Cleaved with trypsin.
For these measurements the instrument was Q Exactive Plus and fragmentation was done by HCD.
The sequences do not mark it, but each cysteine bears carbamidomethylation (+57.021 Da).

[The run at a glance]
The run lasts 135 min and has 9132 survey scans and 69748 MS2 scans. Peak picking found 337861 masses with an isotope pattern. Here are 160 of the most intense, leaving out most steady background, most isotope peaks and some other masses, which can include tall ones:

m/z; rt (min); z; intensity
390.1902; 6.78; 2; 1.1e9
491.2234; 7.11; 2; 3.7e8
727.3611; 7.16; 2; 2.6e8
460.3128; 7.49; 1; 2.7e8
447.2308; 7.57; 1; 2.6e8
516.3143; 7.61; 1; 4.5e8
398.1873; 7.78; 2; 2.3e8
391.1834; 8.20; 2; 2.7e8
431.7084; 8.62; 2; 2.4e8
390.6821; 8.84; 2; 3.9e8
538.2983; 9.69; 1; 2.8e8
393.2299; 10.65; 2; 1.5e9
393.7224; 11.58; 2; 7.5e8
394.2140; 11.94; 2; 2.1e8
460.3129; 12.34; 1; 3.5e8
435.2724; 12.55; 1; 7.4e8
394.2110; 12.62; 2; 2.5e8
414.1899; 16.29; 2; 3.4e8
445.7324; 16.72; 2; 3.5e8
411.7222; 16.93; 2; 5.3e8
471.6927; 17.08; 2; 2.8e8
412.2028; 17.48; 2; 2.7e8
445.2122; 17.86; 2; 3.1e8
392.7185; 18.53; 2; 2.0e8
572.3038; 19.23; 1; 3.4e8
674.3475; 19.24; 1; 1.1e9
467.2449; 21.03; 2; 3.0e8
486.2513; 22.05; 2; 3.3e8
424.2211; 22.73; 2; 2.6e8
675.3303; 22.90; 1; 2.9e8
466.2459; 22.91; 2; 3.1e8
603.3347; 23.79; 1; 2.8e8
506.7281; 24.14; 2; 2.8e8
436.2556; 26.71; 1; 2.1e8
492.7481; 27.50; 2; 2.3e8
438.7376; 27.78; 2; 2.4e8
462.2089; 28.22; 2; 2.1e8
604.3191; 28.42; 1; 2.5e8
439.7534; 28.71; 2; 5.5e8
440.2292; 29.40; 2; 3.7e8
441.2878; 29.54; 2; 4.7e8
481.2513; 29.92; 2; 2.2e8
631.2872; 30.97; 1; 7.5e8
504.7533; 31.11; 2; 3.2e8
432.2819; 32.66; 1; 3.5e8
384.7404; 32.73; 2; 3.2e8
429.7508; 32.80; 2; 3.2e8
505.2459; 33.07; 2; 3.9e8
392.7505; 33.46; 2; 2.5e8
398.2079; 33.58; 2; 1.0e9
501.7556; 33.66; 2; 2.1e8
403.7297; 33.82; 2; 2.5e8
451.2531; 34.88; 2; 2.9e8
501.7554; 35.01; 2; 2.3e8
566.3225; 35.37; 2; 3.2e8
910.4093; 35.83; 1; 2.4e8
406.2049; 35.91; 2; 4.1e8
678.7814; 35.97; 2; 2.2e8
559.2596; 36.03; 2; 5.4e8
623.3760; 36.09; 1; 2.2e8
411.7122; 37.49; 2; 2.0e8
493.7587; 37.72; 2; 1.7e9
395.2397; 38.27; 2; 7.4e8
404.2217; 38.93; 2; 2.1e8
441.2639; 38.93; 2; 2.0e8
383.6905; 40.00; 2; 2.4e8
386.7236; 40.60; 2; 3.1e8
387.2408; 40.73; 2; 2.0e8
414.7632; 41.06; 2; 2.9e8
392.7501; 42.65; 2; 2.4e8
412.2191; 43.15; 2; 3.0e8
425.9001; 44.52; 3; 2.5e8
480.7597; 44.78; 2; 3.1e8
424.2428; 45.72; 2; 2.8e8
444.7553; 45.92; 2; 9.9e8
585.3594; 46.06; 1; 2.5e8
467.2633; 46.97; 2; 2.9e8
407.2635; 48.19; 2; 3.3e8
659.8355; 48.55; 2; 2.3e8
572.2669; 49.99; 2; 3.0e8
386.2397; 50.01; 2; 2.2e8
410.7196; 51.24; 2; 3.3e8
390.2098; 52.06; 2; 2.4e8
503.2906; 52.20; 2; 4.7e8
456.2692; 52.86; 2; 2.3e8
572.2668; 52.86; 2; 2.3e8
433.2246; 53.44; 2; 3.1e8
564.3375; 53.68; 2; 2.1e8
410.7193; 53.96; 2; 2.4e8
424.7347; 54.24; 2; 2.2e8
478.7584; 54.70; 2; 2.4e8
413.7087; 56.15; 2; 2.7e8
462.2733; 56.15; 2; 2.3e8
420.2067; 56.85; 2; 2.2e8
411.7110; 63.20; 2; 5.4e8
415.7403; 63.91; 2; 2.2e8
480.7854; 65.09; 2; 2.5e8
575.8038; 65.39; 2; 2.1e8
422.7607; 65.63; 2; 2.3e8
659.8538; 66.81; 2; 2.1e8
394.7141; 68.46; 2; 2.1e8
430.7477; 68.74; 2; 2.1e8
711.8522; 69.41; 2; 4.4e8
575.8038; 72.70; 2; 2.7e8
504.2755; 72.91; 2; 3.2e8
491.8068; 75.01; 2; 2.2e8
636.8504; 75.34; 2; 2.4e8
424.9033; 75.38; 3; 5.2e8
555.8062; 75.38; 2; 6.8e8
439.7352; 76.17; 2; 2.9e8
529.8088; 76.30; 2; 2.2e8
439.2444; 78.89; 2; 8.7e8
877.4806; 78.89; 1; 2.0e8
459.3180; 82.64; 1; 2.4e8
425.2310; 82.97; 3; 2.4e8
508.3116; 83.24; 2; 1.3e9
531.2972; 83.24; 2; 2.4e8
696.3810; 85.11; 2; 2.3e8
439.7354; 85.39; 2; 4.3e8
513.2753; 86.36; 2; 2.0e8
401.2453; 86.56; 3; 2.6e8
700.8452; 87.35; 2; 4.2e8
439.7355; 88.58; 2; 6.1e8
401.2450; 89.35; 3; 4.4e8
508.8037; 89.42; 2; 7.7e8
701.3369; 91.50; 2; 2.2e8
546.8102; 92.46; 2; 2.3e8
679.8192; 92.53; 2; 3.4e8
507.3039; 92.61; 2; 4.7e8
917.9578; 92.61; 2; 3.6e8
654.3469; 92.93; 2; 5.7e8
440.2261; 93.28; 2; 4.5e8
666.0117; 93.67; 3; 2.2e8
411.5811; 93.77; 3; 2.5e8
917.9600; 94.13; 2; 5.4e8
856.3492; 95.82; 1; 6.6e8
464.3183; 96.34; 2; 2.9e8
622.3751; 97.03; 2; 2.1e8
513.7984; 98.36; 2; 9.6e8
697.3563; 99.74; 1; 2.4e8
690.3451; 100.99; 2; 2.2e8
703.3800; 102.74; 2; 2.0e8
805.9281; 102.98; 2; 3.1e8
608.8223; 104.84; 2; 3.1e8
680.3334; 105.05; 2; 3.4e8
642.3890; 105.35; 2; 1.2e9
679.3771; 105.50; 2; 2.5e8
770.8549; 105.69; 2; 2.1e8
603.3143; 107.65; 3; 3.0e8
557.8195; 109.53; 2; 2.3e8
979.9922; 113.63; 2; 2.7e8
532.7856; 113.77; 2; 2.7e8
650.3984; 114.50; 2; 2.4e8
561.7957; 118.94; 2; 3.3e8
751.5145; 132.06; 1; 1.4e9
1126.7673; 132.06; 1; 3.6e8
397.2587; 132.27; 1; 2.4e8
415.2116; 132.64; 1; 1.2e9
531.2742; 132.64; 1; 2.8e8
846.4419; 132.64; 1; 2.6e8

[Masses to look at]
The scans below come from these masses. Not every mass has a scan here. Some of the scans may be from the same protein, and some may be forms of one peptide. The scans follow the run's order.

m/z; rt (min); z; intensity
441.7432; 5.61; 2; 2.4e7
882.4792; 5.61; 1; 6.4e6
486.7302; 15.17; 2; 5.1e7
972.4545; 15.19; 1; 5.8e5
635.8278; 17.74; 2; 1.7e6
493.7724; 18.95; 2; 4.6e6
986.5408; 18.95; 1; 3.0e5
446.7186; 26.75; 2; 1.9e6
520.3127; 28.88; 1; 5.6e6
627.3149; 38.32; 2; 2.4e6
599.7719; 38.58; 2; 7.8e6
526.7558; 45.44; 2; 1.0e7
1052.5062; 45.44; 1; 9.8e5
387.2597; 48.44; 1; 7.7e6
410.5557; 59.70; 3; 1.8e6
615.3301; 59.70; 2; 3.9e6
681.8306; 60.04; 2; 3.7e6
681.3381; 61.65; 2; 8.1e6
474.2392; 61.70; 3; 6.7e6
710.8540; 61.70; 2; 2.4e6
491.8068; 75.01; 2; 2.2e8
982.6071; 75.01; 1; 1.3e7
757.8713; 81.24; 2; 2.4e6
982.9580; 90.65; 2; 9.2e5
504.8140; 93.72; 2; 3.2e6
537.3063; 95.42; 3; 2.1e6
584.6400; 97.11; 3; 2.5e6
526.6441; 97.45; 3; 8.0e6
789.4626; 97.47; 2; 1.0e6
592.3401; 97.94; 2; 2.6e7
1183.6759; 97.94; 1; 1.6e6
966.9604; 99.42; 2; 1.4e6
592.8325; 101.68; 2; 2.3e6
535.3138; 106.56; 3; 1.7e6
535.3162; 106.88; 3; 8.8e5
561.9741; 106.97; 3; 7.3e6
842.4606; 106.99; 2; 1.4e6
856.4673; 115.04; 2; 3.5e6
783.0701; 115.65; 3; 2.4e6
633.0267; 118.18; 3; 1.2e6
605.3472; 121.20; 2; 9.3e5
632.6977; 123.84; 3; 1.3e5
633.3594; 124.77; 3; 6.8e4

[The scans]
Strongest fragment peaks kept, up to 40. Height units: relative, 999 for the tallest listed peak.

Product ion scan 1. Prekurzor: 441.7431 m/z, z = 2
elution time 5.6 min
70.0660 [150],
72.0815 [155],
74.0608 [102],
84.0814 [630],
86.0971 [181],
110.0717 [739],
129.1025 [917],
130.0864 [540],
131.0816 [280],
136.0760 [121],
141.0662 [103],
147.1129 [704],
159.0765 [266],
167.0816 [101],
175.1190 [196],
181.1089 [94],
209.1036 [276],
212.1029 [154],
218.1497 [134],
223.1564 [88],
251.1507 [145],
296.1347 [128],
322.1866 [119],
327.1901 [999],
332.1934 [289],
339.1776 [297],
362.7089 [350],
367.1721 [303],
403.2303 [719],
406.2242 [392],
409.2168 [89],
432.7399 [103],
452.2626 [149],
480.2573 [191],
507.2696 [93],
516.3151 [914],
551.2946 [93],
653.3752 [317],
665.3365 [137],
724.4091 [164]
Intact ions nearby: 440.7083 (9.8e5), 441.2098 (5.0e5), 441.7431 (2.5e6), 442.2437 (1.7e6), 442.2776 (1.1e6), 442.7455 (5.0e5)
Ranked matches: {"ASAHLAGGAK": "99%"}
Explained peaks: immonium K-17 84.0814, immonium L/I 86.0971, immonium H 110.0717, y1-18 129.1025, y1-17 130.0864, a2 131.0816, b2-18 141.0662, y1 147.1129, b2 159.0765, internal AH-28 181.1089, internal AH 209.1036, b3-18 212.1029, y2 218.1497, internal HL-28 223.1564, internal HL 251.1507, internal SAH 296.1347, internal AHL 322.1866, y7^2 327.1901, y4 332.1934, a4 339.1776, y8^2 362.7089, b4 367.1721, y5 403.2303, y9^2 406.2242, internal SAHL 409.2168, precursor-18^2 432.7399, a5 452.2626, b5 480.2573, y6 516.3151, b6 551.2946, y7 653.3752, b8 665.3365, y8 724.4091

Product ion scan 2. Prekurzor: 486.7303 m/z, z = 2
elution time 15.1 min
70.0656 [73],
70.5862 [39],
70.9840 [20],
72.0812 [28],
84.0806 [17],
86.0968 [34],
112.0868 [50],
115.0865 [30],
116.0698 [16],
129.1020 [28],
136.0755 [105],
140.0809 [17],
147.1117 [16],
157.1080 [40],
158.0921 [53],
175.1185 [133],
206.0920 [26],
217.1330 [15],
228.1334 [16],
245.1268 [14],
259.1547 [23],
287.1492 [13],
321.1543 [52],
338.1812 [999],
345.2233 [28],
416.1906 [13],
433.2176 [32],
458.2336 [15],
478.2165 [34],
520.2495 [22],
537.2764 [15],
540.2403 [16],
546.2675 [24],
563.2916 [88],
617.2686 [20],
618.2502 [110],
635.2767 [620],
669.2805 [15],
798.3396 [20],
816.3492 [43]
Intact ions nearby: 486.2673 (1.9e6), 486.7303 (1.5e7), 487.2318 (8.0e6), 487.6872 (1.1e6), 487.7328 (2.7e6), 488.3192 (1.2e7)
Ranked matches: {"RFESDYR": "99%"}
Explained peaks: immonium R-17 112.0868, immonium Y 136.0755, y1-18 157.1080, y1-17 158.0921, y1 175.1185, b2-17 287.1492, y2-17 321.1543, y2 338.1812, b3-17 416.1906, b3 433.2176, precursor-17^2 478.2165, b4 520.2495, y4 540.2403, b5-18 617.2686, b5-17 618.2502, b5 635.2767, y5 669.2805, b6 798.3396, y6 816.3492

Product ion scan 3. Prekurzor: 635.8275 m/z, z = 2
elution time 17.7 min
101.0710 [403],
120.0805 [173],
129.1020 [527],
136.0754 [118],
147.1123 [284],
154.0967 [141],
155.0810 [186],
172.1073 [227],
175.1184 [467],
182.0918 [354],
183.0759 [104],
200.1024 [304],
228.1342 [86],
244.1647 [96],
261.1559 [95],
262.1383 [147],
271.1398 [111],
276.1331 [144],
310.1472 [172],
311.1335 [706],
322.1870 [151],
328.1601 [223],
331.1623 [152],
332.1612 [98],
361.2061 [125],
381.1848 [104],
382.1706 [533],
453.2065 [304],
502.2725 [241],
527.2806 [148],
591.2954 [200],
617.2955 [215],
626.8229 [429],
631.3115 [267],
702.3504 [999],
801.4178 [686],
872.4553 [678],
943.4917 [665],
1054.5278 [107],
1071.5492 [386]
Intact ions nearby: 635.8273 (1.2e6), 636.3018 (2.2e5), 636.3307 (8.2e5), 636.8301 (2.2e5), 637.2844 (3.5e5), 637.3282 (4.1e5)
Ranked matches: {"QAQAAVAEQAQR": "99%"}
Explained peaks: a1 101.0710, a2 172.1073, y1 175.1184, b2-18 182.0918, b2-17 183.0759, b2 200.1024, internal AQA 271.1398, b3-18 310.1472, b3-17 311.1335, b3 328.1601, b4-18 381.1848, b4-17 382.1706, b5-17 453.2065, y4 502.2725, precursor-18^2 626.8229, y5 631.3115, y6 702.3504, y7 801.4178, y8 872.4553, y9 943.4917, y10-17 1054.5278, y10 1071.5492

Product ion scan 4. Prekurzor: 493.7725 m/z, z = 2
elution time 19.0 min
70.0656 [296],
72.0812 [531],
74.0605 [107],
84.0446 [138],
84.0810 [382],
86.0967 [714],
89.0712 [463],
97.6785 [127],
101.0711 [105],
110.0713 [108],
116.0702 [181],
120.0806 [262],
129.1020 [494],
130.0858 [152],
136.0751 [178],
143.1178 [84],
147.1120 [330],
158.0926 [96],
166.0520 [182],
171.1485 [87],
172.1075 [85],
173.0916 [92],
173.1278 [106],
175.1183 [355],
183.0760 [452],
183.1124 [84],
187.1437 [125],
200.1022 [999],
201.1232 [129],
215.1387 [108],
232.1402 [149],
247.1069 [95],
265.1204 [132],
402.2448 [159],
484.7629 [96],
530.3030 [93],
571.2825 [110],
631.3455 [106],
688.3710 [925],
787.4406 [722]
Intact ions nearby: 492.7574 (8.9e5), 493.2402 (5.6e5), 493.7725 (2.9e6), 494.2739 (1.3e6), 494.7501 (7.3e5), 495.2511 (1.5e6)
Ranked matches: {"AQVGTQAVGR": "99%"}
Explained peaks: immonium V 72.0812, immonium T 74.0605, immonium Q-17 84.0446, immonium Q 101.0711, y1-17 158.0926, a2 172.1075, y1 175.1183, b2-17 183.0760, b2 200.1022, y2 232.1402, y4 402.2448, precursor-18^2 484.7629, y5 530.3030, y6 631.3455, y7 688.3710, y8 787.4406

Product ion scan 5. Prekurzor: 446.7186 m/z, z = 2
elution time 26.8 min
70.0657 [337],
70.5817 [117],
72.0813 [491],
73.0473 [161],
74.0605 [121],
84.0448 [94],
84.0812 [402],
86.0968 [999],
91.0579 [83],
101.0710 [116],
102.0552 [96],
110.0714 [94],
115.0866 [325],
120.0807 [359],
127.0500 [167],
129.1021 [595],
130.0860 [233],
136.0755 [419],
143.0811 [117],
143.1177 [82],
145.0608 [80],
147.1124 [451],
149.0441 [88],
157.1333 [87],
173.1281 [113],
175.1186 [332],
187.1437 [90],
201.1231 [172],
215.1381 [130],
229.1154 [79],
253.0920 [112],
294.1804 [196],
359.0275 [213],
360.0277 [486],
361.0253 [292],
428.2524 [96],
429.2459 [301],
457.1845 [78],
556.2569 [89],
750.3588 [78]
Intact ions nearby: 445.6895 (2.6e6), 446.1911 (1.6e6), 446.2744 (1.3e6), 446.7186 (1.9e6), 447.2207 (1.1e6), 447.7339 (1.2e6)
Ranked matches: {"AAGFHN(+0.98)FK": "40%"}
Explained peaks: immonium K-17 84.0812, immonium H 110.0714, a2 115.0866, immonium F 120.0807, y1-18 129.1021, y1-17 130.0860, b2 143.0811, y1 147.1124, y2 294.1804, internal GFHN(+0.98) 457.1845, y6 750.3588

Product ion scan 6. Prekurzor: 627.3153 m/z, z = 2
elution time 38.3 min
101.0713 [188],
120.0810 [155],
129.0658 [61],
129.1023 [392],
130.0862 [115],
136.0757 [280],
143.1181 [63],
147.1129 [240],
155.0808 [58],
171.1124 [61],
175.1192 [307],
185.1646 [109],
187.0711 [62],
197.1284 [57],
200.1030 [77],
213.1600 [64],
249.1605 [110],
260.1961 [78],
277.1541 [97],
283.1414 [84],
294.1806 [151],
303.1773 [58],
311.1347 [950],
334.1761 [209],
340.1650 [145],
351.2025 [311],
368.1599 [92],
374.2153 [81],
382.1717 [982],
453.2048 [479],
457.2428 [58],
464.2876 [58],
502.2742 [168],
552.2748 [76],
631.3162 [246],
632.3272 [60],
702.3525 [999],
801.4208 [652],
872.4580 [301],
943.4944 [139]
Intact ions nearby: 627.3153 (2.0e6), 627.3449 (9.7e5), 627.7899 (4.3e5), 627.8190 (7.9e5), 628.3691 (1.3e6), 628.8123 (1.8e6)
Against scan 3, the neutral mass is about 17.02 Da lighter. Recurring here: scan 3's y1, y4, y5, y6, y7, y8 and y9. Shifted by that mass: that scan's b3 to 311.1347.
Ranked matches: {"(-17.03)-QAQAAVAEQAQR": "99%"}
Explained peaks: immonium Q 101.0713, internal AV-28 143.1181, a2 155.0808, internal AV 171.1124, y1 175.1192, internal AQ 200.1030, a3 283.1414, y2 303.1773, b3 311.1347, y3 374.2153, b4 382.1717, b5 453.2048, y4 502.2742, b6 552.2748, y5 631.3162, y6 702.3525, y7 801.4208, y8 872.4580, y9 943.4944

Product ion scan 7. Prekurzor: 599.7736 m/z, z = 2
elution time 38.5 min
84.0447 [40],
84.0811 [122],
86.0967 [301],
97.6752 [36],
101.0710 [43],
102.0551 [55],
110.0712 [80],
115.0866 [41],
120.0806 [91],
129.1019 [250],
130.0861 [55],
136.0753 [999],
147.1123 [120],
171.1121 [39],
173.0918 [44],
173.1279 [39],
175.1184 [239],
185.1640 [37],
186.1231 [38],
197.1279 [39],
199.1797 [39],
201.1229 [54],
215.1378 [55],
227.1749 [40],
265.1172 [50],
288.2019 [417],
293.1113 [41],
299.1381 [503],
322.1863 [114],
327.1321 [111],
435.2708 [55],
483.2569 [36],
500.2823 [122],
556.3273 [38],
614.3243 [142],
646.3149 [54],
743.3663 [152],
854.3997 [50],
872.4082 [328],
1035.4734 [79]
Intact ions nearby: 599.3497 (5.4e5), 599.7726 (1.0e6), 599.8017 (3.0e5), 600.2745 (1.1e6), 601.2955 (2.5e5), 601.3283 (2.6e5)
Ranked matches: {"YYEENPDLR": "99%"}
Explained peaks: immonium E-18 84.0447, immonium L/I 86.0967, immonium E 102.0551, immonium Y 136.0753, y1 175.1184, internal YE-28 265.1172, y2 288.2019, internal YE 293.1113, a2 299.1381, b2 327.1321, y4-17 483.2569, y4 500.2823, y5 614.3243, y6 743.3663, y7-18 854.3997, y7 872.4082, y8 1035.4734

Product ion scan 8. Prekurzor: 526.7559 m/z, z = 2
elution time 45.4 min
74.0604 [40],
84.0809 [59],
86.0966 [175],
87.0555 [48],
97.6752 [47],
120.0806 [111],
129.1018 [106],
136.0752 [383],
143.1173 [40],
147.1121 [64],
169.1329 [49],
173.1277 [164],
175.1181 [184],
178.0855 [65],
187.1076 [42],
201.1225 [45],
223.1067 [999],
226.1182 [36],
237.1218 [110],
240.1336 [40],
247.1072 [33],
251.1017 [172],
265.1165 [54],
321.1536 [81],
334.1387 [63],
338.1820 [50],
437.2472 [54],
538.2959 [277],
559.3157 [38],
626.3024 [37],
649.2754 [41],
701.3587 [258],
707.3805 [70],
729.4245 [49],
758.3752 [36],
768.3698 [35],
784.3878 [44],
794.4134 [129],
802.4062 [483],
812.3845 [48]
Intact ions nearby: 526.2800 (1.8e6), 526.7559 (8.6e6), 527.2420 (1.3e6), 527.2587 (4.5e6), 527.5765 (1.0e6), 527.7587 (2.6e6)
Ranked matches: {"SYTYTVYR": "99%"}
Explained peaks: immonium T 74.0604, immonium Y 136.0752, internal TV-28 173.1277, y1 175.1181, internal TV 201.1225, a2 223.1067, internal YT-28 237.1218, internal YT-18 247.1072, b2 251.1017, internal YT 265.1165, y2-17 321.1536, b3-18 334.1387, y2 338.1820, y3 437.2472, y4 538.2959, y5 701.3587, y6-18 784.3878, y6 802.4062

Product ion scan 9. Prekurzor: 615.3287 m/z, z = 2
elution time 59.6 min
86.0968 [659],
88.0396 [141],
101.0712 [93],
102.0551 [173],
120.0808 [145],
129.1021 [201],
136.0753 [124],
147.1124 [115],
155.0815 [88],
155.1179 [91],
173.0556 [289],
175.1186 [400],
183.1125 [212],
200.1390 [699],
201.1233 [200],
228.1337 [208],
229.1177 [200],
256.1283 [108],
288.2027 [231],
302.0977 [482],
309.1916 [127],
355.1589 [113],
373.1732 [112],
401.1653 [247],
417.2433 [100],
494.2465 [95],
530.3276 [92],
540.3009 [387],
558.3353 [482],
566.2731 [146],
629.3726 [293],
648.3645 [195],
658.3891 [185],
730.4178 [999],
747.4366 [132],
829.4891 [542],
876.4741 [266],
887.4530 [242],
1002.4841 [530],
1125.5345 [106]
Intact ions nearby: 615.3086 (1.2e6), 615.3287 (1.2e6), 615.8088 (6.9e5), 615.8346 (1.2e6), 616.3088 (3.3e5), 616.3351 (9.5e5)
Ranked matches: {"GDEVVTAGGIVGR": "99%"}
Explained peaks: immonium L/I 86.0968, immonium D 88.0396, immonium E 102.0551, b2 173.0556, y1 175.1186, internal VT-18 183.1125, internal VT 201.1233, internal GGI 228.1337, internal EV 229.1177, b3 302.0977, a4 373.1732, b4 401.1653, y6 558.3353, y7 629.3726, y8 730.4178, y9 829.4891

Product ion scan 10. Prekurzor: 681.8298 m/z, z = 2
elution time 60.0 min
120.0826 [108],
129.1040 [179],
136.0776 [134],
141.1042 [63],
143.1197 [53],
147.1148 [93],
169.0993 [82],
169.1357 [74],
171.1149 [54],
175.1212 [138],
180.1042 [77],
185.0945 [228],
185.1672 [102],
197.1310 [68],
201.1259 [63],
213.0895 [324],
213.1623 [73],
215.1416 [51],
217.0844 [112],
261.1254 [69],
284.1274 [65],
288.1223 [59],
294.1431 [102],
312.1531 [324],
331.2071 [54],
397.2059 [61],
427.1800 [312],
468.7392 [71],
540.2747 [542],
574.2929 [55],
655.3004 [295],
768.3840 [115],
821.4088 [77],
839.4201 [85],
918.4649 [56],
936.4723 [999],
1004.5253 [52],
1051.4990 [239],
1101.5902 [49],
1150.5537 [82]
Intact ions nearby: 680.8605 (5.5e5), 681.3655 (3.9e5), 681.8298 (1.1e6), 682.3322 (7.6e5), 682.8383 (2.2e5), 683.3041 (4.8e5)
Ranked matches: {"DPVDPAIN(+0.98)YTTR": "99%"}
Explained peaks: b3-18 294.1431, b3 312.1531, internal DPAI 397.2059, b4 427.1800, y8^2 468.7392, y4 540.2747, y5 655.3004, y6 768.3840, y7-18 821.4088, y7 839.4201, y8-18 918.4649, y8 936.4723, y9 1051.4990

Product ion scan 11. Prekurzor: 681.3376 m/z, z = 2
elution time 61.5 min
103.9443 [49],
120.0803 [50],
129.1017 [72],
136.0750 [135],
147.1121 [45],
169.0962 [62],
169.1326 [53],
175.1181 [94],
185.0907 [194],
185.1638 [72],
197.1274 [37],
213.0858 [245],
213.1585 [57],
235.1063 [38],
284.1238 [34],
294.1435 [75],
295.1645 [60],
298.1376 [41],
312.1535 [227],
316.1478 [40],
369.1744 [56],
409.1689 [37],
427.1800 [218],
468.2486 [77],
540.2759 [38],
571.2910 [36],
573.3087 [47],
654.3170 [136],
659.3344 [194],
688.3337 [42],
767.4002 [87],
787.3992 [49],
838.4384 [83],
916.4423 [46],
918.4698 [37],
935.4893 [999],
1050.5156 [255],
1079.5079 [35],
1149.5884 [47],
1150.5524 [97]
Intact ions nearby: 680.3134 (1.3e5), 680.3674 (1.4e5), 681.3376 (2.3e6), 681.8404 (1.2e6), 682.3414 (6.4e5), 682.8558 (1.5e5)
Relative to scan 10, this peptide measures about 0.98 Da lighter. Recurring here: scan 10's b3, b4 and y4. Shifted by that mass, divided by the ion's charge: scan 10's y5 to 654.3170, y6 to 767.4002, y7 to 838.4384, y8 to 935.4893, y8^2 to 468.2486.
Ranked matches: {"DPVDPAINYTTR": "99%"}
Explained peaks: immonium Y 136.0750, internal PA 169.0962, internal PV-28 169.1326, y1 175.1181, a2 185.0907, internal PV 197.1274, b2 213.0858, internal DPA 284.1238, b3-18 294.1435, b3 312.1535, b4-18 409.1689, b4 427.1800, y8^2 468.2486, y4 540.2759, y5 654.3170, y6 767.4002, y7 838.4384, y8-17 918.4698, y8 935.4893, y9 1050.5156, y10 1149.5884

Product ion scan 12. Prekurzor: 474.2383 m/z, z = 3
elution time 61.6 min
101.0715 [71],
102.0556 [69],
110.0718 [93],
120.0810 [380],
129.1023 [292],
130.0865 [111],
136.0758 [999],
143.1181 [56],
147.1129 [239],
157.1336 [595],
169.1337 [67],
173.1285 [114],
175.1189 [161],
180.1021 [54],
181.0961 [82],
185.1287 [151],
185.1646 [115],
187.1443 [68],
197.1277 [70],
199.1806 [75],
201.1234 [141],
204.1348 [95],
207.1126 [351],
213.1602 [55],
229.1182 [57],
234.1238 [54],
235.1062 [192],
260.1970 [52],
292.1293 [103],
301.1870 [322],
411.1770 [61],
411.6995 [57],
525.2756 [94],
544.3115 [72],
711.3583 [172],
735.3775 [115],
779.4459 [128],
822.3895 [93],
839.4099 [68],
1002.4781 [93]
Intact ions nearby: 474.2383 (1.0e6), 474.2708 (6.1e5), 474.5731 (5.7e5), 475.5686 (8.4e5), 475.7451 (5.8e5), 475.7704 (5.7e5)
Ranked matches: {"ALYAYQWSHPGK": "99%"}
Explained peaks: immonium Q 101.0715, immonium H 110.0718, y1-18 129.1023, y1-17 130.0865, immonium Y 136.0758, y1 147.1129, a2 157.1336, b2 185.1287, y2 204.1348, internal YA-28 207.1126, internal YA 235.1062, internal YQ 292.1293, y3 301.1870, internal WSH 411.1770, y7-17^2 411.6995, y5 525.2756, y6 711.3583, y7-17 822.3895, y7 839.4099, y8 1002.4781

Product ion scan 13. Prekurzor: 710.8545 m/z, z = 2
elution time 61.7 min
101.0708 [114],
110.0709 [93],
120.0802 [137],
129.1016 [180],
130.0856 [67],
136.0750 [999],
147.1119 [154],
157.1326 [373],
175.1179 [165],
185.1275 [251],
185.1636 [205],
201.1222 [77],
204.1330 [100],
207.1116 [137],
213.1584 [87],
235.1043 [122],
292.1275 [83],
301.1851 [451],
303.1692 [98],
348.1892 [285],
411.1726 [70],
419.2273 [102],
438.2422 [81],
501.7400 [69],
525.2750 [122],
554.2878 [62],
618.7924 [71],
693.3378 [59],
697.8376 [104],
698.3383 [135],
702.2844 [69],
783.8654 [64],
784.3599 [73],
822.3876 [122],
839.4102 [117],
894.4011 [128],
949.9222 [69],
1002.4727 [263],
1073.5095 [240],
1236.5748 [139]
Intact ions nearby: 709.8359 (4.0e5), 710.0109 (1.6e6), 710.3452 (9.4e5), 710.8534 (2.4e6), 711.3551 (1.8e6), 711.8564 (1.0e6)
Same neutral mass as scan 12, at another charge and at about the same time. Shared peaks include scan 12's b2, y1, y2, y3, y5, y7 and y8.
Ranked matches: {"ALYAYQWSHPGK": "99%"}
Explained peaks: immonium Q 101.0708, immonium H 110.0709, y1-18 129.1016, y1-17 130.0856, immonium Y 136.0750, y1 147.1119, a2 157.1326, b2 185.1275, y2 204.1330, internal YA-28 207.1116, internal YA 235.1043, internal YQ 292.1275, y3 301.1851, b3 348.1892, internal WSH 411.1726, b4 419.2273, y4 438.2422, y8^2 501.7400, y5 525.2750, y10^2 618.7924, y6-18 693.3378, y7-17 822.3876, y7 839.4102, y8 1002.4727, y9 1073.5095, y10 1236.5748

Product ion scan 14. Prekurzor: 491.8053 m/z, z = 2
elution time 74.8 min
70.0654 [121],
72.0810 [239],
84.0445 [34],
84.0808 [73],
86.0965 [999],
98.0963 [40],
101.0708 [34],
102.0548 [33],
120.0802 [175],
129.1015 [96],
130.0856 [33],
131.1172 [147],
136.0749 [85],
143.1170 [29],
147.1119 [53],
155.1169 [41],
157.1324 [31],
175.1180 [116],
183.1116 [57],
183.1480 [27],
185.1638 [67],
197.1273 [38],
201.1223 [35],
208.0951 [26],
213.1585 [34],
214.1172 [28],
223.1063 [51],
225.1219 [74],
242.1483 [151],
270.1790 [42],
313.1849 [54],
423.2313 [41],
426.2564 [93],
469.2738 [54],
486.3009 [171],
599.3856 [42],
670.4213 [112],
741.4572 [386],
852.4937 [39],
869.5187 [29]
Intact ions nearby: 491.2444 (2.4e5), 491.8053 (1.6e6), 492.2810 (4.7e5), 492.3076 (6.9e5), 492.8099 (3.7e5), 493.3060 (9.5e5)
Ranked matches: {"IQAALPTLR": "99%"}
Explained peaks: immonium P 70.0654, immonium Q-17 84.0445, immonium L/I 86.0965, immonium Q 101.0708, y1 175.1180, b2-17 225.1219, b2 242.1483, b3 313.1849, y8-18^2 426.2564, y4-17 469.2738, y4 486.3009, y5 599.3856, y6 670.4213, y7 741.4572, y8-17 852.4937, y8 869.5187

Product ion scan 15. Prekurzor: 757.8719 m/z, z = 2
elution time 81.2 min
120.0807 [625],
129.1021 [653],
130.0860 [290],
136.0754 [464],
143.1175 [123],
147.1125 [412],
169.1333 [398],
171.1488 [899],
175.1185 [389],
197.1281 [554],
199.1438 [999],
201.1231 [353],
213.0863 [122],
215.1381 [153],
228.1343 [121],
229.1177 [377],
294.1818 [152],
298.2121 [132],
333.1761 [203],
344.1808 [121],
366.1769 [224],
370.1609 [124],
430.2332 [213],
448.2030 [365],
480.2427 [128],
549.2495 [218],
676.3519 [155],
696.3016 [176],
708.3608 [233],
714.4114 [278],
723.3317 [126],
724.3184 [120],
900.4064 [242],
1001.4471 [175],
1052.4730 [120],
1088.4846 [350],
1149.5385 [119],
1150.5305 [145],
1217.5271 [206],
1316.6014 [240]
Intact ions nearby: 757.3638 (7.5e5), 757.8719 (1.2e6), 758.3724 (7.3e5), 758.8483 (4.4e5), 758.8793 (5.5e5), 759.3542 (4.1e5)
Ranked matches: {"VVVESTGFFTDGEK": "99%"}
Explained peaks: immonium F 120.0807, y1-18 129.1021, y1-17 130.0860, y1 147.1125, a2 171.1488, b2 199.1438, internal VE-28 201.1231, internal VE 229.1177, b3 298.2121, y3 333.1761, y4 448.2030, y5 549.2495, y8 900.4064, y9 1001.4471, y10 1088.4846, y11 1217.5271, y12 1316.6014

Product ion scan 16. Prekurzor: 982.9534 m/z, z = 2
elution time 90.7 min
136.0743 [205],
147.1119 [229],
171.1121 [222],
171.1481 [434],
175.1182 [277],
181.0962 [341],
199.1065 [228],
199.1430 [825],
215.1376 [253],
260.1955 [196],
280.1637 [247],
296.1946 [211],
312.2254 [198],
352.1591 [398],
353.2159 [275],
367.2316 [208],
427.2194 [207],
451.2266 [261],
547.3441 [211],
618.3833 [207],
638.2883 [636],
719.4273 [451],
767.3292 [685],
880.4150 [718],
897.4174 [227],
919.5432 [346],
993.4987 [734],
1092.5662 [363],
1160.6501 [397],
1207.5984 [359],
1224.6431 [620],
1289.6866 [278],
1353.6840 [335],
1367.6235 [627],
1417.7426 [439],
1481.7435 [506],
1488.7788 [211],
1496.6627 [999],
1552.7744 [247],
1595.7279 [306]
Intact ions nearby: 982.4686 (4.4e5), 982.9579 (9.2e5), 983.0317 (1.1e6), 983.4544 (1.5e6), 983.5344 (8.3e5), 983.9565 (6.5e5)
Ranked matches: {"GNPTVECDVLLESGVM(+31.99)GR": "85%"}
Explained peaks: internal PT-28 171.1121, y1 175.1182, internal PT-18 181.0962, internal PT 199.1065, b4-18 352.1591, internal PTVE 427.2194, b5-18 451.2266, y6 638.2883, y7 767.3292, y8 880.4150, y16^2 897.4174, y9 993.4987, y10 1092.5662, y11 1207.5984, y12 1367.6235, y13 1496.6627, y14 1595.7279

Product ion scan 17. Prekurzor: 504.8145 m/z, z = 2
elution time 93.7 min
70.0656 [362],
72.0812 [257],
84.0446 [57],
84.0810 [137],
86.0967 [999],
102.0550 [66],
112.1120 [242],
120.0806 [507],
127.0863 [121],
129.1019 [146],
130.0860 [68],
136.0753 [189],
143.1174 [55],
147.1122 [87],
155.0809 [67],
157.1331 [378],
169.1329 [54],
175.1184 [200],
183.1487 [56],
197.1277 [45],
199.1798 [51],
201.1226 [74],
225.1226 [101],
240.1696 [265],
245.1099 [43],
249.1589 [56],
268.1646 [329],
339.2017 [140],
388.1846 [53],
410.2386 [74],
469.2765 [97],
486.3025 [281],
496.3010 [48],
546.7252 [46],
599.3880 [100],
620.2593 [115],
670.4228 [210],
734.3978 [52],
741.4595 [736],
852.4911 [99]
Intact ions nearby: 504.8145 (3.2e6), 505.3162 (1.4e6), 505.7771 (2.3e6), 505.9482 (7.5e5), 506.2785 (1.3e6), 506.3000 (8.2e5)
Against scan 14, this peptide measures about 26.02 Da heavier. The peaks in common include that scan's y1, y4, y5, y6 and y7. Moved by the same mass: that scan's b2 to 268.1646, b3 to 339.2017.
Ranked matches: {"(+26.02)-IQAALPTLR": "90%"}
Explained peaks: immonium P 70.0656, immonium Q-17 84.0446, immonium L/I 86.0967, a1 112.1120, y1 175.1184, a2 240.1696, b2 268.1646, b3 339.2017, b4 410.2386, y4-17 469.2765, y4 486.3025, precursor-17^2 496.3010, y5 599.3880, y6 670.4228, y7 741.4595, y8-17 852.4911

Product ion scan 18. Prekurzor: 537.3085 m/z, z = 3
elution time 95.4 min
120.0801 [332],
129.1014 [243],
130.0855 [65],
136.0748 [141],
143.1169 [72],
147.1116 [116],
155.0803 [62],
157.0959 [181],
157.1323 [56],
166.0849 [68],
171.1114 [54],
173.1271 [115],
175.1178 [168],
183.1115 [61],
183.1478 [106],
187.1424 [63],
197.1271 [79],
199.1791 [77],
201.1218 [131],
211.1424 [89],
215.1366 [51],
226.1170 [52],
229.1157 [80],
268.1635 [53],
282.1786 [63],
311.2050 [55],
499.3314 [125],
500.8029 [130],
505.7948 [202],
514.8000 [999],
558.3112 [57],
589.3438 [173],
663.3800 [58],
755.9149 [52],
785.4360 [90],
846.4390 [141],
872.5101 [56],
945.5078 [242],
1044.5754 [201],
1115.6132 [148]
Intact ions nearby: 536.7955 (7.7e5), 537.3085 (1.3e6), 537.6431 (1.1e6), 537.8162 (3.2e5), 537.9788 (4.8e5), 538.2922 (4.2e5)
Ranked matches: {"VGAGPLAVVW(+31.99)EPVRK": "90%"}
Explained peaks: a2 129.1014, y1-17 130.0855, y1 147.1116, b2 157.0959, internal AGP 226.1170, internal GPL 268.1635, internal PLA 282.1786, y4 499.3314, y9^2 558.3112, y11^2 663.3800, y14^2 755.9149, y6 846.4390, y7 945.5078, y8 1044.5754, y9 1115.6132

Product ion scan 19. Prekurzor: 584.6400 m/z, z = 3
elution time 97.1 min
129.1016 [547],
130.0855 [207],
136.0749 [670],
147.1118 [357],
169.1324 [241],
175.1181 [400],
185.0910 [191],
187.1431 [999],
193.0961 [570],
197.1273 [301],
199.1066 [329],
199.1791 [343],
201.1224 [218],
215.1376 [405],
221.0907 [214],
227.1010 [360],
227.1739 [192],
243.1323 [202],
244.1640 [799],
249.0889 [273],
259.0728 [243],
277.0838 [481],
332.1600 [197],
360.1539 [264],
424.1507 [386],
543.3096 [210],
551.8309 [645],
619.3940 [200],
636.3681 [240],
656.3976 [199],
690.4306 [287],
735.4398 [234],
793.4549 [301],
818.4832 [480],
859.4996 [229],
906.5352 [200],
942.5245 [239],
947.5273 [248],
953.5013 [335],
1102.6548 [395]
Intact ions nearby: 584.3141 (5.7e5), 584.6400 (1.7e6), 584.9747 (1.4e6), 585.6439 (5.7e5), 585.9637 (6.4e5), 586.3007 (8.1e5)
Ranked matches: {"M(+15.99)EFPEPVIHIAVEPK": "99%"}
Explained peaks: y1-18 129.1016, y1-17 130.0855, y1 147.1118, y2 244.1640, a2 249.0889, b2-18 259.0728, b2 277.0838, b3-64 360.1539, b3 424.1507, y5 543.3096, y10^2 551.8309, y6 656.3976, y7 793.4549, y8 906.5352, y10 1102.6548

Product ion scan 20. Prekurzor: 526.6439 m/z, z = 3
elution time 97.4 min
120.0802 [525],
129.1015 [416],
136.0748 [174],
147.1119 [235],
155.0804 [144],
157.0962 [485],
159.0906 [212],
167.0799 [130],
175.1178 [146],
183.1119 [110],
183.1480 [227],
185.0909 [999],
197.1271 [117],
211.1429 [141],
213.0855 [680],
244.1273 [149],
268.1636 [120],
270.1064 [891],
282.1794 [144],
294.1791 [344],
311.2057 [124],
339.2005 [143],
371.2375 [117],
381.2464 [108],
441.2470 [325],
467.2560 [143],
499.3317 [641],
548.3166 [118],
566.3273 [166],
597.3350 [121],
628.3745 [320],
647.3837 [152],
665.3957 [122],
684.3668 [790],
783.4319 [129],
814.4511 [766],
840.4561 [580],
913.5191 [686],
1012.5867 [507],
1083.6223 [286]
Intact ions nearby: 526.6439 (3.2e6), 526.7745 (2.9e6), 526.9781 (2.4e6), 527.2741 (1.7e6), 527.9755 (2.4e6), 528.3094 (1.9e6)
Relative to scan 18, the neutral mass is about 31.99 Da lighter. The peaks in common include that scan's b2, y1 and y4. Shifted by that mass, divided by the ion's charge: that scan's y6 to 814.4511, y7 to 913.5191, y8 to 1012.5867, y9 to 1083.6223, y11^2 to 647.3837.
Ranked matches: {"VGAGPLAVVWEPVRK": "99%"}
Explained peaks: a2 129.1015, y1 147.1119, internal GP 155.0804, b2 157.0962, immonium W 159.0906, internal PL-28 183.1480, internal PV 197.1271, internal PL 211.1429, internal GPL 268.1636, internal PLA 282.1794, internal AGPL 339.2005, internal PLAV 381.2464, y4 499.3317, b7-18 548.3166, b7 566.3273, y5 628.3745, y11^2 647.3837, b8 665.3957, y6 814.4511, y7 913.5191, y8 1012.5867, y9 1083.6223

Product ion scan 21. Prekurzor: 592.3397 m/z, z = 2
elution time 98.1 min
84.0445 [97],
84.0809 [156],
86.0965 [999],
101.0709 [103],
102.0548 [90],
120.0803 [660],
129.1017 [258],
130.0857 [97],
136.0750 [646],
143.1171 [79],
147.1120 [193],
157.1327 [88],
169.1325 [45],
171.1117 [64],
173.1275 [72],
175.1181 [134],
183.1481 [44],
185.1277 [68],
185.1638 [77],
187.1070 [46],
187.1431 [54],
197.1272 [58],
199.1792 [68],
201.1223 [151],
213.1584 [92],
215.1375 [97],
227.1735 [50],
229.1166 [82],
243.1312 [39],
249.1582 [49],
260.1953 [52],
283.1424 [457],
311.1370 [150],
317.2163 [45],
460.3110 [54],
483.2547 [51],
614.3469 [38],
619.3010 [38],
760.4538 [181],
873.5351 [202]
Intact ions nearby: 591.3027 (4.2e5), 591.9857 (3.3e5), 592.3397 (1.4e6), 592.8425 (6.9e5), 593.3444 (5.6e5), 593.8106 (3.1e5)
Ranked matches: {"FYISNVSLIK": "99%"}
Explained peaks: immonium K-17 84.0809, immonium L/I 86.0965, immonium F 120.0803, y1-18 129.1017, y1-17 130.0857, immonium Y 136.0750, y1 147.1120, internal IS-28 173.1275, internal VS 187.1070, internal LI-28 199.1792, internal IS 201.1223, internal LI 227.1735, y2 260.1953, a2 283.1424, b2 311.1370, y4 460.3110, y7 760.4538, y8 873.5351

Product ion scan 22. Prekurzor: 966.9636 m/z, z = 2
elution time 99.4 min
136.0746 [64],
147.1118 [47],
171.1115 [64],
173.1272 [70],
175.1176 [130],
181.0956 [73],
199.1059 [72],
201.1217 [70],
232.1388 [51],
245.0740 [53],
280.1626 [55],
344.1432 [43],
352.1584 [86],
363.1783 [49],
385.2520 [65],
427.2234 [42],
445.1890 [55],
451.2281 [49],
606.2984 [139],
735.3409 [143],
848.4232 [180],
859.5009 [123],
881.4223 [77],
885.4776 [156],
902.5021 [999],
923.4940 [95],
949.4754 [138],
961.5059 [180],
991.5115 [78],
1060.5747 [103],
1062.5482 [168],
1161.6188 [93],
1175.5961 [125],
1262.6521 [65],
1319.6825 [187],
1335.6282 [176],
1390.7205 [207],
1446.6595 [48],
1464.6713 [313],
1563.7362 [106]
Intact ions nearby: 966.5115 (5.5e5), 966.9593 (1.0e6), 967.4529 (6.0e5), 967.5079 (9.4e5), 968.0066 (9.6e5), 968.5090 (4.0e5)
Against scan 16, the neutral mass is about 31.98 Da lighter. The peaks in common include scan 16's y1. Moved by the same mass: that scan's y6 to 606.2984, y7 to 735.3409, y8 to 848.4232, y9 to 961.5059, y10 to 1060.5747.
Ranked matches: {"GNPTVECDVLLESGVMGR": "99%"}
Explained peaks: y1 175.1176, y2 232.1388, b4-18 352.1584, y3 363.1783, b5-18 451.2281, y6 606.2984, y7 735.3409, y8 848.4232, y16^2 881.4223, y9 961.5059, y10 1060.5747, y11 1175.5961, y12 1335.6282, y13-18 1446.6595, y13 1464.6713, y14 1563.7362

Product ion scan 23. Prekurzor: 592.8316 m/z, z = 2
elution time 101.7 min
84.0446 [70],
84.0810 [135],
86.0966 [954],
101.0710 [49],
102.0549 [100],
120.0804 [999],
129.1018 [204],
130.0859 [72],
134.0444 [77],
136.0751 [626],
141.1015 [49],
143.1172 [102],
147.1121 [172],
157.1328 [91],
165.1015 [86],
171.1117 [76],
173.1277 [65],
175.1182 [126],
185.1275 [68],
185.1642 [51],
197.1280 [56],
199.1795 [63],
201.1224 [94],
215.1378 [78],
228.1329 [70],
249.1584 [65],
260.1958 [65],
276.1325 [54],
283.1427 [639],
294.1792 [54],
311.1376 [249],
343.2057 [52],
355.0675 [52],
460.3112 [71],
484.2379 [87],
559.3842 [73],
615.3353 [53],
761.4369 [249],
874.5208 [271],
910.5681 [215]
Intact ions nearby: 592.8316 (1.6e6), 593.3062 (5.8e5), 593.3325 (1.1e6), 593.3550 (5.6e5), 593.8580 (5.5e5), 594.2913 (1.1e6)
Relative to scan 21, this peptide measures about 0.98 Da heavier. Shared peaks include that scan's b2, y1, y2 and y4. Moved by the same mass: that scan's y7 to 761.4369, y8 to 874.5208.
Ranked matches: {"FYISN(+0.98)VSLIK": "98%"}
Explained peaks: immonium K-17 84.0810, immonium L/I 86.0966, immonium F 120.0804, y1-18 129.1018, y1-17 130.0859, immonium Y 136.0751, y1 147.1121, internal IS-28 173.1277, internal IS 201.1224, y2 260.1958, a2 283.1427, b2 311.1376, y4 460.3112, y5 559.3842, y7 761.4369, y8 874.5208

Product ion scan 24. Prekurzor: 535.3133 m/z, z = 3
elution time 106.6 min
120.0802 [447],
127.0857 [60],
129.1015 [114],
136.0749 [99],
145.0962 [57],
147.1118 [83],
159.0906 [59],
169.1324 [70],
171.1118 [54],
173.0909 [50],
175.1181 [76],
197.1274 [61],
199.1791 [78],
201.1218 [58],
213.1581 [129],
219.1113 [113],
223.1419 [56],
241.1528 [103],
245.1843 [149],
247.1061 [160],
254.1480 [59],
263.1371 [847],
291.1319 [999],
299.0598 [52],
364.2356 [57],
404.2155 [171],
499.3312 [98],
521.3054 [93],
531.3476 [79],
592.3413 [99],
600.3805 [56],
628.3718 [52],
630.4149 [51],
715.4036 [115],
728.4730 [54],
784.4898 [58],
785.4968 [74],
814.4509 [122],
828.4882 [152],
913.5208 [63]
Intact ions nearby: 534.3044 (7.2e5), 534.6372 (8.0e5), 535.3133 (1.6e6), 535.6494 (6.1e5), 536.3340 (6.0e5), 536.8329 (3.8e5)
Ranked matches: {"(+26.02)-VGAGPLAVVWEPVRK": "40%"}
Explained peaks: y1-18 129.1015, y1 147.1118, immonium W 159.0906, b3 254.1480, y4 499.3312, b6 521.3054, b7 592.3413, y5 628.3718, y6 814.4509, y7 913.5208

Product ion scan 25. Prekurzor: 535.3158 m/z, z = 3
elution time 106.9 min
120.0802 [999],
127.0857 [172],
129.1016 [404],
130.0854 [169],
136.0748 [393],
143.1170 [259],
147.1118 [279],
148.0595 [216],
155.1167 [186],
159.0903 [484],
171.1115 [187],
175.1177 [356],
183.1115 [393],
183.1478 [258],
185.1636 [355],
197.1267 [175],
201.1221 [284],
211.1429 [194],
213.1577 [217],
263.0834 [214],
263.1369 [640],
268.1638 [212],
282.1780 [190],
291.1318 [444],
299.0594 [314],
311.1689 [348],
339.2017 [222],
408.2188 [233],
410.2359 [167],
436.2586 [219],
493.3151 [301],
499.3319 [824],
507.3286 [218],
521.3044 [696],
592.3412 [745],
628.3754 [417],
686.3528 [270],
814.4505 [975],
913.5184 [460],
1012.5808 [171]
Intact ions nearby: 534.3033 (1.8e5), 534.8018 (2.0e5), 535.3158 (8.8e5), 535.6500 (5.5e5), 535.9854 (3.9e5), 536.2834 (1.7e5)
Relative to scan 20, the neutral mass is about 26.02 Da heavier. Shared peaks include scan 20's y1, y4, y5, y6, y7 and y8. Moved by the same mass: scan 20's b2 to 183.1115, b7 to 592.3412.
Ranked matches: {"(+26.02)-VGAGPLAVVWEPVRK": "90%"}
Explained peaks: y1-18 129.1016, y1-17 130.0854, internal AV-28 143.1170, y1 147.1118, a2 155.1167, immonium W 159.0903, internal AV 171.1115, b2 183.1115, internal PL-28 183.1478, internal PV 197.1267, internal PL 211.1429, internal GPL 268.1638, internal PLA 282.1780, b4 311.1689, internal AGPL 339.2017, b5 408.2188, y4 499.3319, b6 521.3044, b7 592.3412, y5 628.3754, y6 814.4505, y7 913.5184, y8 1012.5808

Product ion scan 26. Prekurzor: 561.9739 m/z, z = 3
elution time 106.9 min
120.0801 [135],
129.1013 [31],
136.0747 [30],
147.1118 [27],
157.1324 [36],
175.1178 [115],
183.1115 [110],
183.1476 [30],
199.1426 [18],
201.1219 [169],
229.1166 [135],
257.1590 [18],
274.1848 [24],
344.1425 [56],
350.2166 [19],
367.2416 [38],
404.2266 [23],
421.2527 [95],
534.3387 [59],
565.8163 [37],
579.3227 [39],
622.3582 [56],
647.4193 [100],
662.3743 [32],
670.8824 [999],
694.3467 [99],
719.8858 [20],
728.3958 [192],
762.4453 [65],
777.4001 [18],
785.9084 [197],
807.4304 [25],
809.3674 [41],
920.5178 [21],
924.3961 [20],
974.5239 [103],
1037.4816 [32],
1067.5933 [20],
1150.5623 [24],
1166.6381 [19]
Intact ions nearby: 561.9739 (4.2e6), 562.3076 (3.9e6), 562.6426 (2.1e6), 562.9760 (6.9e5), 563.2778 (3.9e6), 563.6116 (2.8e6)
Ranked matches: {"LDDPIRPDDLIFVR": "99%"}
Explained peaks: immonium F 120.0801, y1 175.1178, a2 201.1219, b2 229.1166, y2-17 257.1590, y2 274.1848, b3 344.1425, internal PIR 367.2416, y3 421.2527, y4 534.3387, y9^2 565.8163, internal PIRPD 579.3227, y10^2 622.3582, y5 647.4193, y11-17^2 662.3743, y11^2 670.8824, internal PIRPDD 694.3467, y12-17^2 719.8858, y12^2 728.3958, y6 762.4453, y13-17^2 777.4001, y13^2 785.9084, b7 807.4304, y8 974.5239, b9 1037.4816, b10 1150.5623

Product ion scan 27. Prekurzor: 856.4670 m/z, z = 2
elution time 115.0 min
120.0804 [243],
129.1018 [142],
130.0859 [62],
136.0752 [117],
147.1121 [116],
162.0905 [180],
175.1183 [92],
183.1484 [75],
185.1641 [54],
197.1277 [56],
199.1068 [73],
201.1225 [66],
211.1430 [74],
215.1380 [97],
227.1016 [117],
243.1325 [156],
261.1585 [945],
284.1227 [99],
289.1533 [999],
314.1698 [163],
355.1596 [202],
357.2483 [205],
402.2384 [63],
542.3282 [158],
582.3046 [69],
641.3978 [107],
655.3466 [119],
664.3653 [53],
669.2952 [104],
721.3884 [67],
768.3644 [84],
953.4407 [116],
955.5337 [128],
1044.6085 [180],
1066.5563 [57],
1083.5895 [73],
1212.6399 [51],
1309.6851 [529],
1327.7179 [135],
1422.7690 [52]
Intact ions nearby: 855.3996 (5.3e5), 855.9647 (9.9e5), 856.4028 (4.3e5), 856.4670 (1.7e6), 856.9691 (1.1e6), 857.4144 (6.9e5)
Ranked matches: {"IEAAPADPILGLGEAFK": "90%"}
Explained peaks: immonium F 120.0804, y1-18 129.1018, y1-17 130.0859, y1 147.1121, a2 215.1380, b2 243.1325, internal PAD 284.1227, b3 314.1698, internal APAD 355.1596, y6 664.3653, y7 721.3884, y10 1044.6085, y13 1327.7179

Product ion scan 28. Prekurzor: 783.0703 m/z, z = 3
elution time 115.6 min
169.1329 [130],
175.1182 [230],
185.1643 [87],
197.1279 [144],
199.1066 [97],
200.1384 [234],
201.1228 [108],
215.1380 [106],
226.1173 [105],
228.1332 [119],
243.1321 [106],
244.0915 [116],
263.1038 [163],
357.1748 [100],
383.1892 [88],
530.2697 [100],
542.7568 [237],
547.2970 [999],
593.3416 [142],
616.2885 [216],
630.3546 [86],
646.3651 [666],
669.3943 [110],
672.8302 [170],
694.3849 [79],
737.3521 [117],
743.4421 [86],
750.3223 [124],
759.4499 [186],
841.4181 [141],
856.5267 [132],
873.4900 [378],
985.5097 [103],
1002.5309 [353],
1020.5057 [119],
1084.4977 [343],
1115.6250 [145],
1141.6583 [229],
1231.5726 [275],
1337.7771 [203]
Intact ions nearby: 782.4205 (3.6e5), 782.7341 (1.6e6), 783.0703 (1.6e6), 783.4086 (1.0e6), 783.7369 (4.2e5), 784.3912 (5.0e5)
Ranked matches: {"RPPLETM(+15.99)QDFLENIVPQFR with an M+1 precursor": "99%"}
Explained peaks: internal VP-28 169.1329, y1 175.1182, internal VP 197.1279, internal NI-28 200.1384, internal LE-28 215.1380, internal PQ 226.1173, internal NI 228.1332, internal LE 243.1321, internal QD 244.0915, internal DF 263.1038, internal LEN 357.1748, y4-17 530.2697, b9^2 542.7568, y4 547.2970, b5 593.3416, b10^2 616.2885, y5 646.3651, b11^2 672.8302, b6 694.3849, b12^2 737.3521, y6 759.4499, b7 841.4181, y7 873.4900, y8-17 985.5097, y8 1002.5309, b9-64 1020.5057, b9 1084.4977, y9 1115.6250, b10 1231.5726

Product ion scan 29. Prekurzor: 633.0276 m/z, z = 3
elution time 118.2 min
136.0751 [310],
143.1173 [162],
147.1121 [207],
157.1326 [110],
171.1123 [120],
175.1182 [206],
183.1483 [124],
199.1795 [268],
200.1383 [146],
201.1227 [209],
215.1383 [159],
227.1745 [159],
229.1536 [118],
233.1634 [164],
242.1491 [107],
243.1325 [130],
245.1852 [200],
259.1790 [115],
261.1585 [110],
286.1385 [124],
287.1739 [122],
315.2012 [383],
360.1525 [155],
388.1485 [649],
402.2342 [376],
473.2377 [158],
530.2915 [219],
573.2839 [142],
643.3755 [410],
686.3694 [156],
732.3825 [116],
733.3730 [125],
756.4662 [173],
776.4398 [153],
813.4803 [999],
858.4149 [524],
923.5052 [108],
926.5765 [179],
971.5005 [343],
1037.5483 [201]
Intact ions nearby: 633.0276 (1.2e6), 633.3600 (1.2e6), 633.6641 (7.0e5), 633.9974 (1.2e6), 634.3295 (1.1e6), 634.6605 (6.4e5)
Ranked matches: {"SKN(+0.98)ELIADVVALLQSPAK": "90%"}
Explained peaks: y1 147.1121, y2-18 200.1383, y2-17 201.1227, internal ADV 286.1385, y3 315.2012, y4 402.2342, y5 530.2915, b5 573.2839, y6 643.3755, b6 686.3694, y7 756.4662, b9 971.5005

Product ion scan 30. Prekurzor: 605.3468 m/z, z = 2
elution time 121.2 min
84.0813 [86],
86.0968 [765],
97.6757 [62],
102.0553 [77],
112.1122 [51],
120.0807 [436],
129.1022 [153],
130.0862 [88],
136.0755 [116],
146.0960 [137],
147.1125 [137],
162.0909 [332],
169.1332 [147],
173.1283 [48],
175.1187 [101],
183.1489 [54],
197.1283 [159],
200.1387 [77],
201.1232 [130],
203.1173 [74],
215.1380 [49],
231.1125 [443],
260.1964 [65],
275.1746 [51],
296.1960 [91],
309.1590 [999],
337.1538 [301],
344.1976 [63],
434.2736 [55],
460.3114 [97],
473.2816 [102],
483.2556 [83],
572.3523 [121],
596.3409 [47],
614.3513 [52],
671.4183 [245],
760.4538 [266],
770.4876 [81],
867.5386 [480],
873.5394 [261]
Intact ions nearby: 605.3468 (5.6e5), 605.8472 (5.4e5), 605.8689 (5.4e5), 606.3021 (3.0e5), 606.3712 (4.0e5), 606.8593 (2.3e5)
Compared with scan 21, this peptide measures about 26.01 Da heavier. The peaks in common include that scan's y1, y2, y4, y7 and y8. Moved by the same mass: scan 21's b2 to 337.1538.
Ranked matches: {"(+26.02)-FYISNVSLIK": "85%"}
Explained peaks: immonium K-17 84.0813, immonium L/I 86.0968, immonium F 120.0807, y1-18 129.1022, y1-17 130.0862, immonium Y 136.0755, a1 146.0960, y1 147.1125, internal IS-28 173.1283, internal IS 201.1232, y2 260.1964, a2 309.1590, b2 337.1538, y4 460.3114, precursor-18^2 596.3409, y7 760.4538, y8 873.5394

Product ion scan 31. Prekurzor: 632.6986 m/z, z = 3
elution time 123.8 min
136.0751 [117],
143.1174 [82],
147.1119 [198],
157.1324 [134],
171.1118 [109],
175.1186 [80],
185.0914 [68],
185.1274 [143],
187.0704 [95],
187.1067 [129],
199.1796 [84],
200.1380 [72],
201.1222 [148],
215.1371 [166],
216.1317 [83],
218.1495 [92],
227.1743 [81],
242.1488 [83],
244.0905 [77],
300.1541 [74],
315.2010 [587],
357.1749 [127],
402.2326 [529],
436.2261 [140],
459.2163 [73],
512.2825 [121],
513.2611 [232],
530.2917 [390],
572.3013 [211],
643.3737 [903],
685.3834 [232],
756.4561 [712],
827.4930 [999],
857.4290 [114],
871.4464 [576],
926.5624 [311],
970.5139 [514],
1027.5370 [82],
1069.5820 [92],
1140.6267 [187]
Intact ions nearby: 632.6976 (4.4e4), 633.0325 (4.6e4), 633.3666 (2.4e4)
Against scan 29, the neutral mass is about 0.99 Da lighter. Shared peaks include scan 29's y1, y3, y4, y5, y6 and y7. Moved by the same mass: that scan's b5 to 572.3013, b6 to 685.3834, b9 to 970.5139.
Ranked matches: {"SKNELIADVVALLQSPAK": "99%"}
Explained peaks: internal VA-28 143.1174, y1 147.1119, internal IA-28 157.1324, internal VA 171.1118, internal SP 185.0914, internal IA 185.1274, internal AD 187.0704, internal LI-28 199.1796, y2-18 200.1380, y2-17 201.1222, b2 216.1317, y2 218.1495, internal LI 227.1743, internal LQ 242.1488, internal NE 244.0905, internal IAD 300.1541, y3 315.2010, internal NEL 357.1749, y4 402.2326, b8^2 436.2261, b4 459.2163, y5-18 512.2825, y5-17 513.2611, y5 530.2917, b5 572.3013, y6 643.3737, b6 685.3834, y7 756.4561, y8 827.4930, b8 871.4464, y9 926.5624, b9 970.5139, b10 1069.5820, b11 1140.6267

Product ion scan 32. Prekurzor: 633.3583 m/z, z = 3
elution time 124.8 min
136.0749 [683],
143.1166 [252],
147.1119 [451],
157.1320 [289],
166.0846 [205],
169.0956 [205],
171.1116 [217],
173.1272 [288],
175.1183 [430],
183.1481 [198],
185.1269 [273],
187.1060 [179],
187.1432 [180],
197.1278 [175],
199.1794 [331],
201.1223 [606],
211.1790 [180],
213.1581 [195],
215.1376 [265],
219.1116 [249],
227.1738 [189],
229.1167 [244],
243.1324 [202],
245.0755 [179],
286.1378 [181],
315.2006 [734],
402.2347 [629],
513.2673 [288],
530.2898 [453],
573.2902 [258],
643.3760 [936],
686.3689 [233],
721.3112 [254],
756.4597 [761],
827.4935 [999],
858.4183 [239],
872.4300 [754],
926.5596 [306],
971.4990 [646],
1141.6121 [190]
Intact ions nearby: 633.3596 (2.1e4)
Ranked matches: {"SKN(+0.98)ELIADVVALLQSPAK with an M+1 precursor": "90%"}
Explained peaks: internal VA-28 143.1166, y1 147.1119, internal IA-28 157.1320, b3^2 166.0846, internal PA 169.0956, internal VA 171.1116, internal IA 185.1269, internal LI-28 199.1794, y2-17 201.1223, internal EL-28 215.1376, internal LI 227.1738, internal EL 243.1324, internal N(+0.98)E 245.0755, internal ADV 286.1378, y3 315.2006, y4 402.2347, y5-17 513.2673, y5 530.2898, b5 573.2902, y6 643.3760, b6 686.3689, y7 756.4597, y8 827.4935, b8 872.4300, y9 926.5596, b9 971.4990, b11 1141.6121

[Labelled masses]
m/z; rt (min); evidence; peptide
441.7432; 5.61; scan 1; ASAHLAGGAK
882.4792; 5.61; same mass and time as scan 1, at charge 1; ASAHLAGGAK
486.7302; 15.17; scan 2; RFESDYR
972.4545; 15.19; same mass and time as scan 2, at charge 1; RFESDYR
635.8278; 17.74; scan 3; QAQAAVAEQAQR
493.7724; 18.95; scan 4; AQVGTQAVGR
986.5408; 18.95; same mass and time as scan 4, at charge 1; AQVGTQAVGR
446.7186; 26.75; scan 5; AAGFHN(+0.98)FK (only a guess)
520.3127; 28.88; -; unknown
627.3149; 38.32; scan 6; (-17.03)-QAQAAVAEQAQR
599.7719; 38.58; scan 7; YYEENPDLR
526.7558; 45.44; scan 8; SYTYTVYR
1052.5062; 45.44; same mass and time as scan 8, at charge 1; SYTYTVYR
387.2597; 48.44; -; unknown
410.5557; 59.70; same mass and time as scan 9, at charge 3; GDEVVTAGGIVGR
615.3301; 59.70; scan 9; GDEVVTAGGIVGR
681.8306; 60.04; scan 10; DPVDPAIN(+0.98)YTTR
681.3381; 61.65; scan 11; DPVDPAINYTTR
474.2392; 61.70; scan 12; ALYAYQWSHPGK
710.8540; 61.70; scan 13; ALYAYQWSHPGK
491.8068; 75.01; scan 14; IQAALPTLR
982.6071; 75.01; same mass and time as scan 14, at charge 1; IQAALPTLR
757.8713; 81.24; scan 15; VVVESTGFFTDGEK
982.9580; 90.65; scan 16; GNPTVECDVLLESGVM(+31.99)GR
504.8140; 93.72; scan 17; (+26.02)-IQAALPTLR
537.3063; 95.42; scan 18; VGAGPLAVVW(+31.99)EPVRK
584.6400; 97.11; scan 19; M(+15.99)EFPEPVIHIAVEPK
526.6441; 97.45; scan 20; VGAGPLAVVWEPVRK
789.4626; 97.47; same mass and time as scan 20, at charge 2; VGAGPLAVVWEPVRK
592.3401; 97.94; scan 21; FYISNVSLIK
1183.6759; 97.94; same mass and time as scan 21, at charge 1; FYISNVSLIK
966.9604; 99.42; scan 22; GNPTVECDVLLESGVMGR
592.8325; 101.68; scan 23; FYISN(+0.98)VSLIK
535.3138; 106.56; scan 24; (+26.02)-VGAGPLAVVWEPVRK (only a guess)
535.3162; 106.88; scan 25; (+26.02)-VGAGPLAVVWEPVRK
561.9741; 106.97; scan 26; LDDPIRPDDLIFVR
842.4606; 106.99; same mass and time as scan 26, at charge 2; LDDPIRPDDLIFVR
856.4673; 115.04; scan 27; IEAAPADPILGLGEAFK
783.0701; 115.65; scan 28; RPPLETM(+15.99)QDFLENIVPQFR with an M+1 precursor
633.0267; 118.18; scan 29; SKN(+0.98)ELIADVVALLQSPAK
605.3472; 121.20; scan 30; (+26.02)-FYISNVSLIK
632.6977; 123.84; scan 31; SKNELIADVVALLQSPAK
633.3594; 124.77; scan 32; SKN(+0.98)ELIADVVALLQSPAK with an M+1 precursor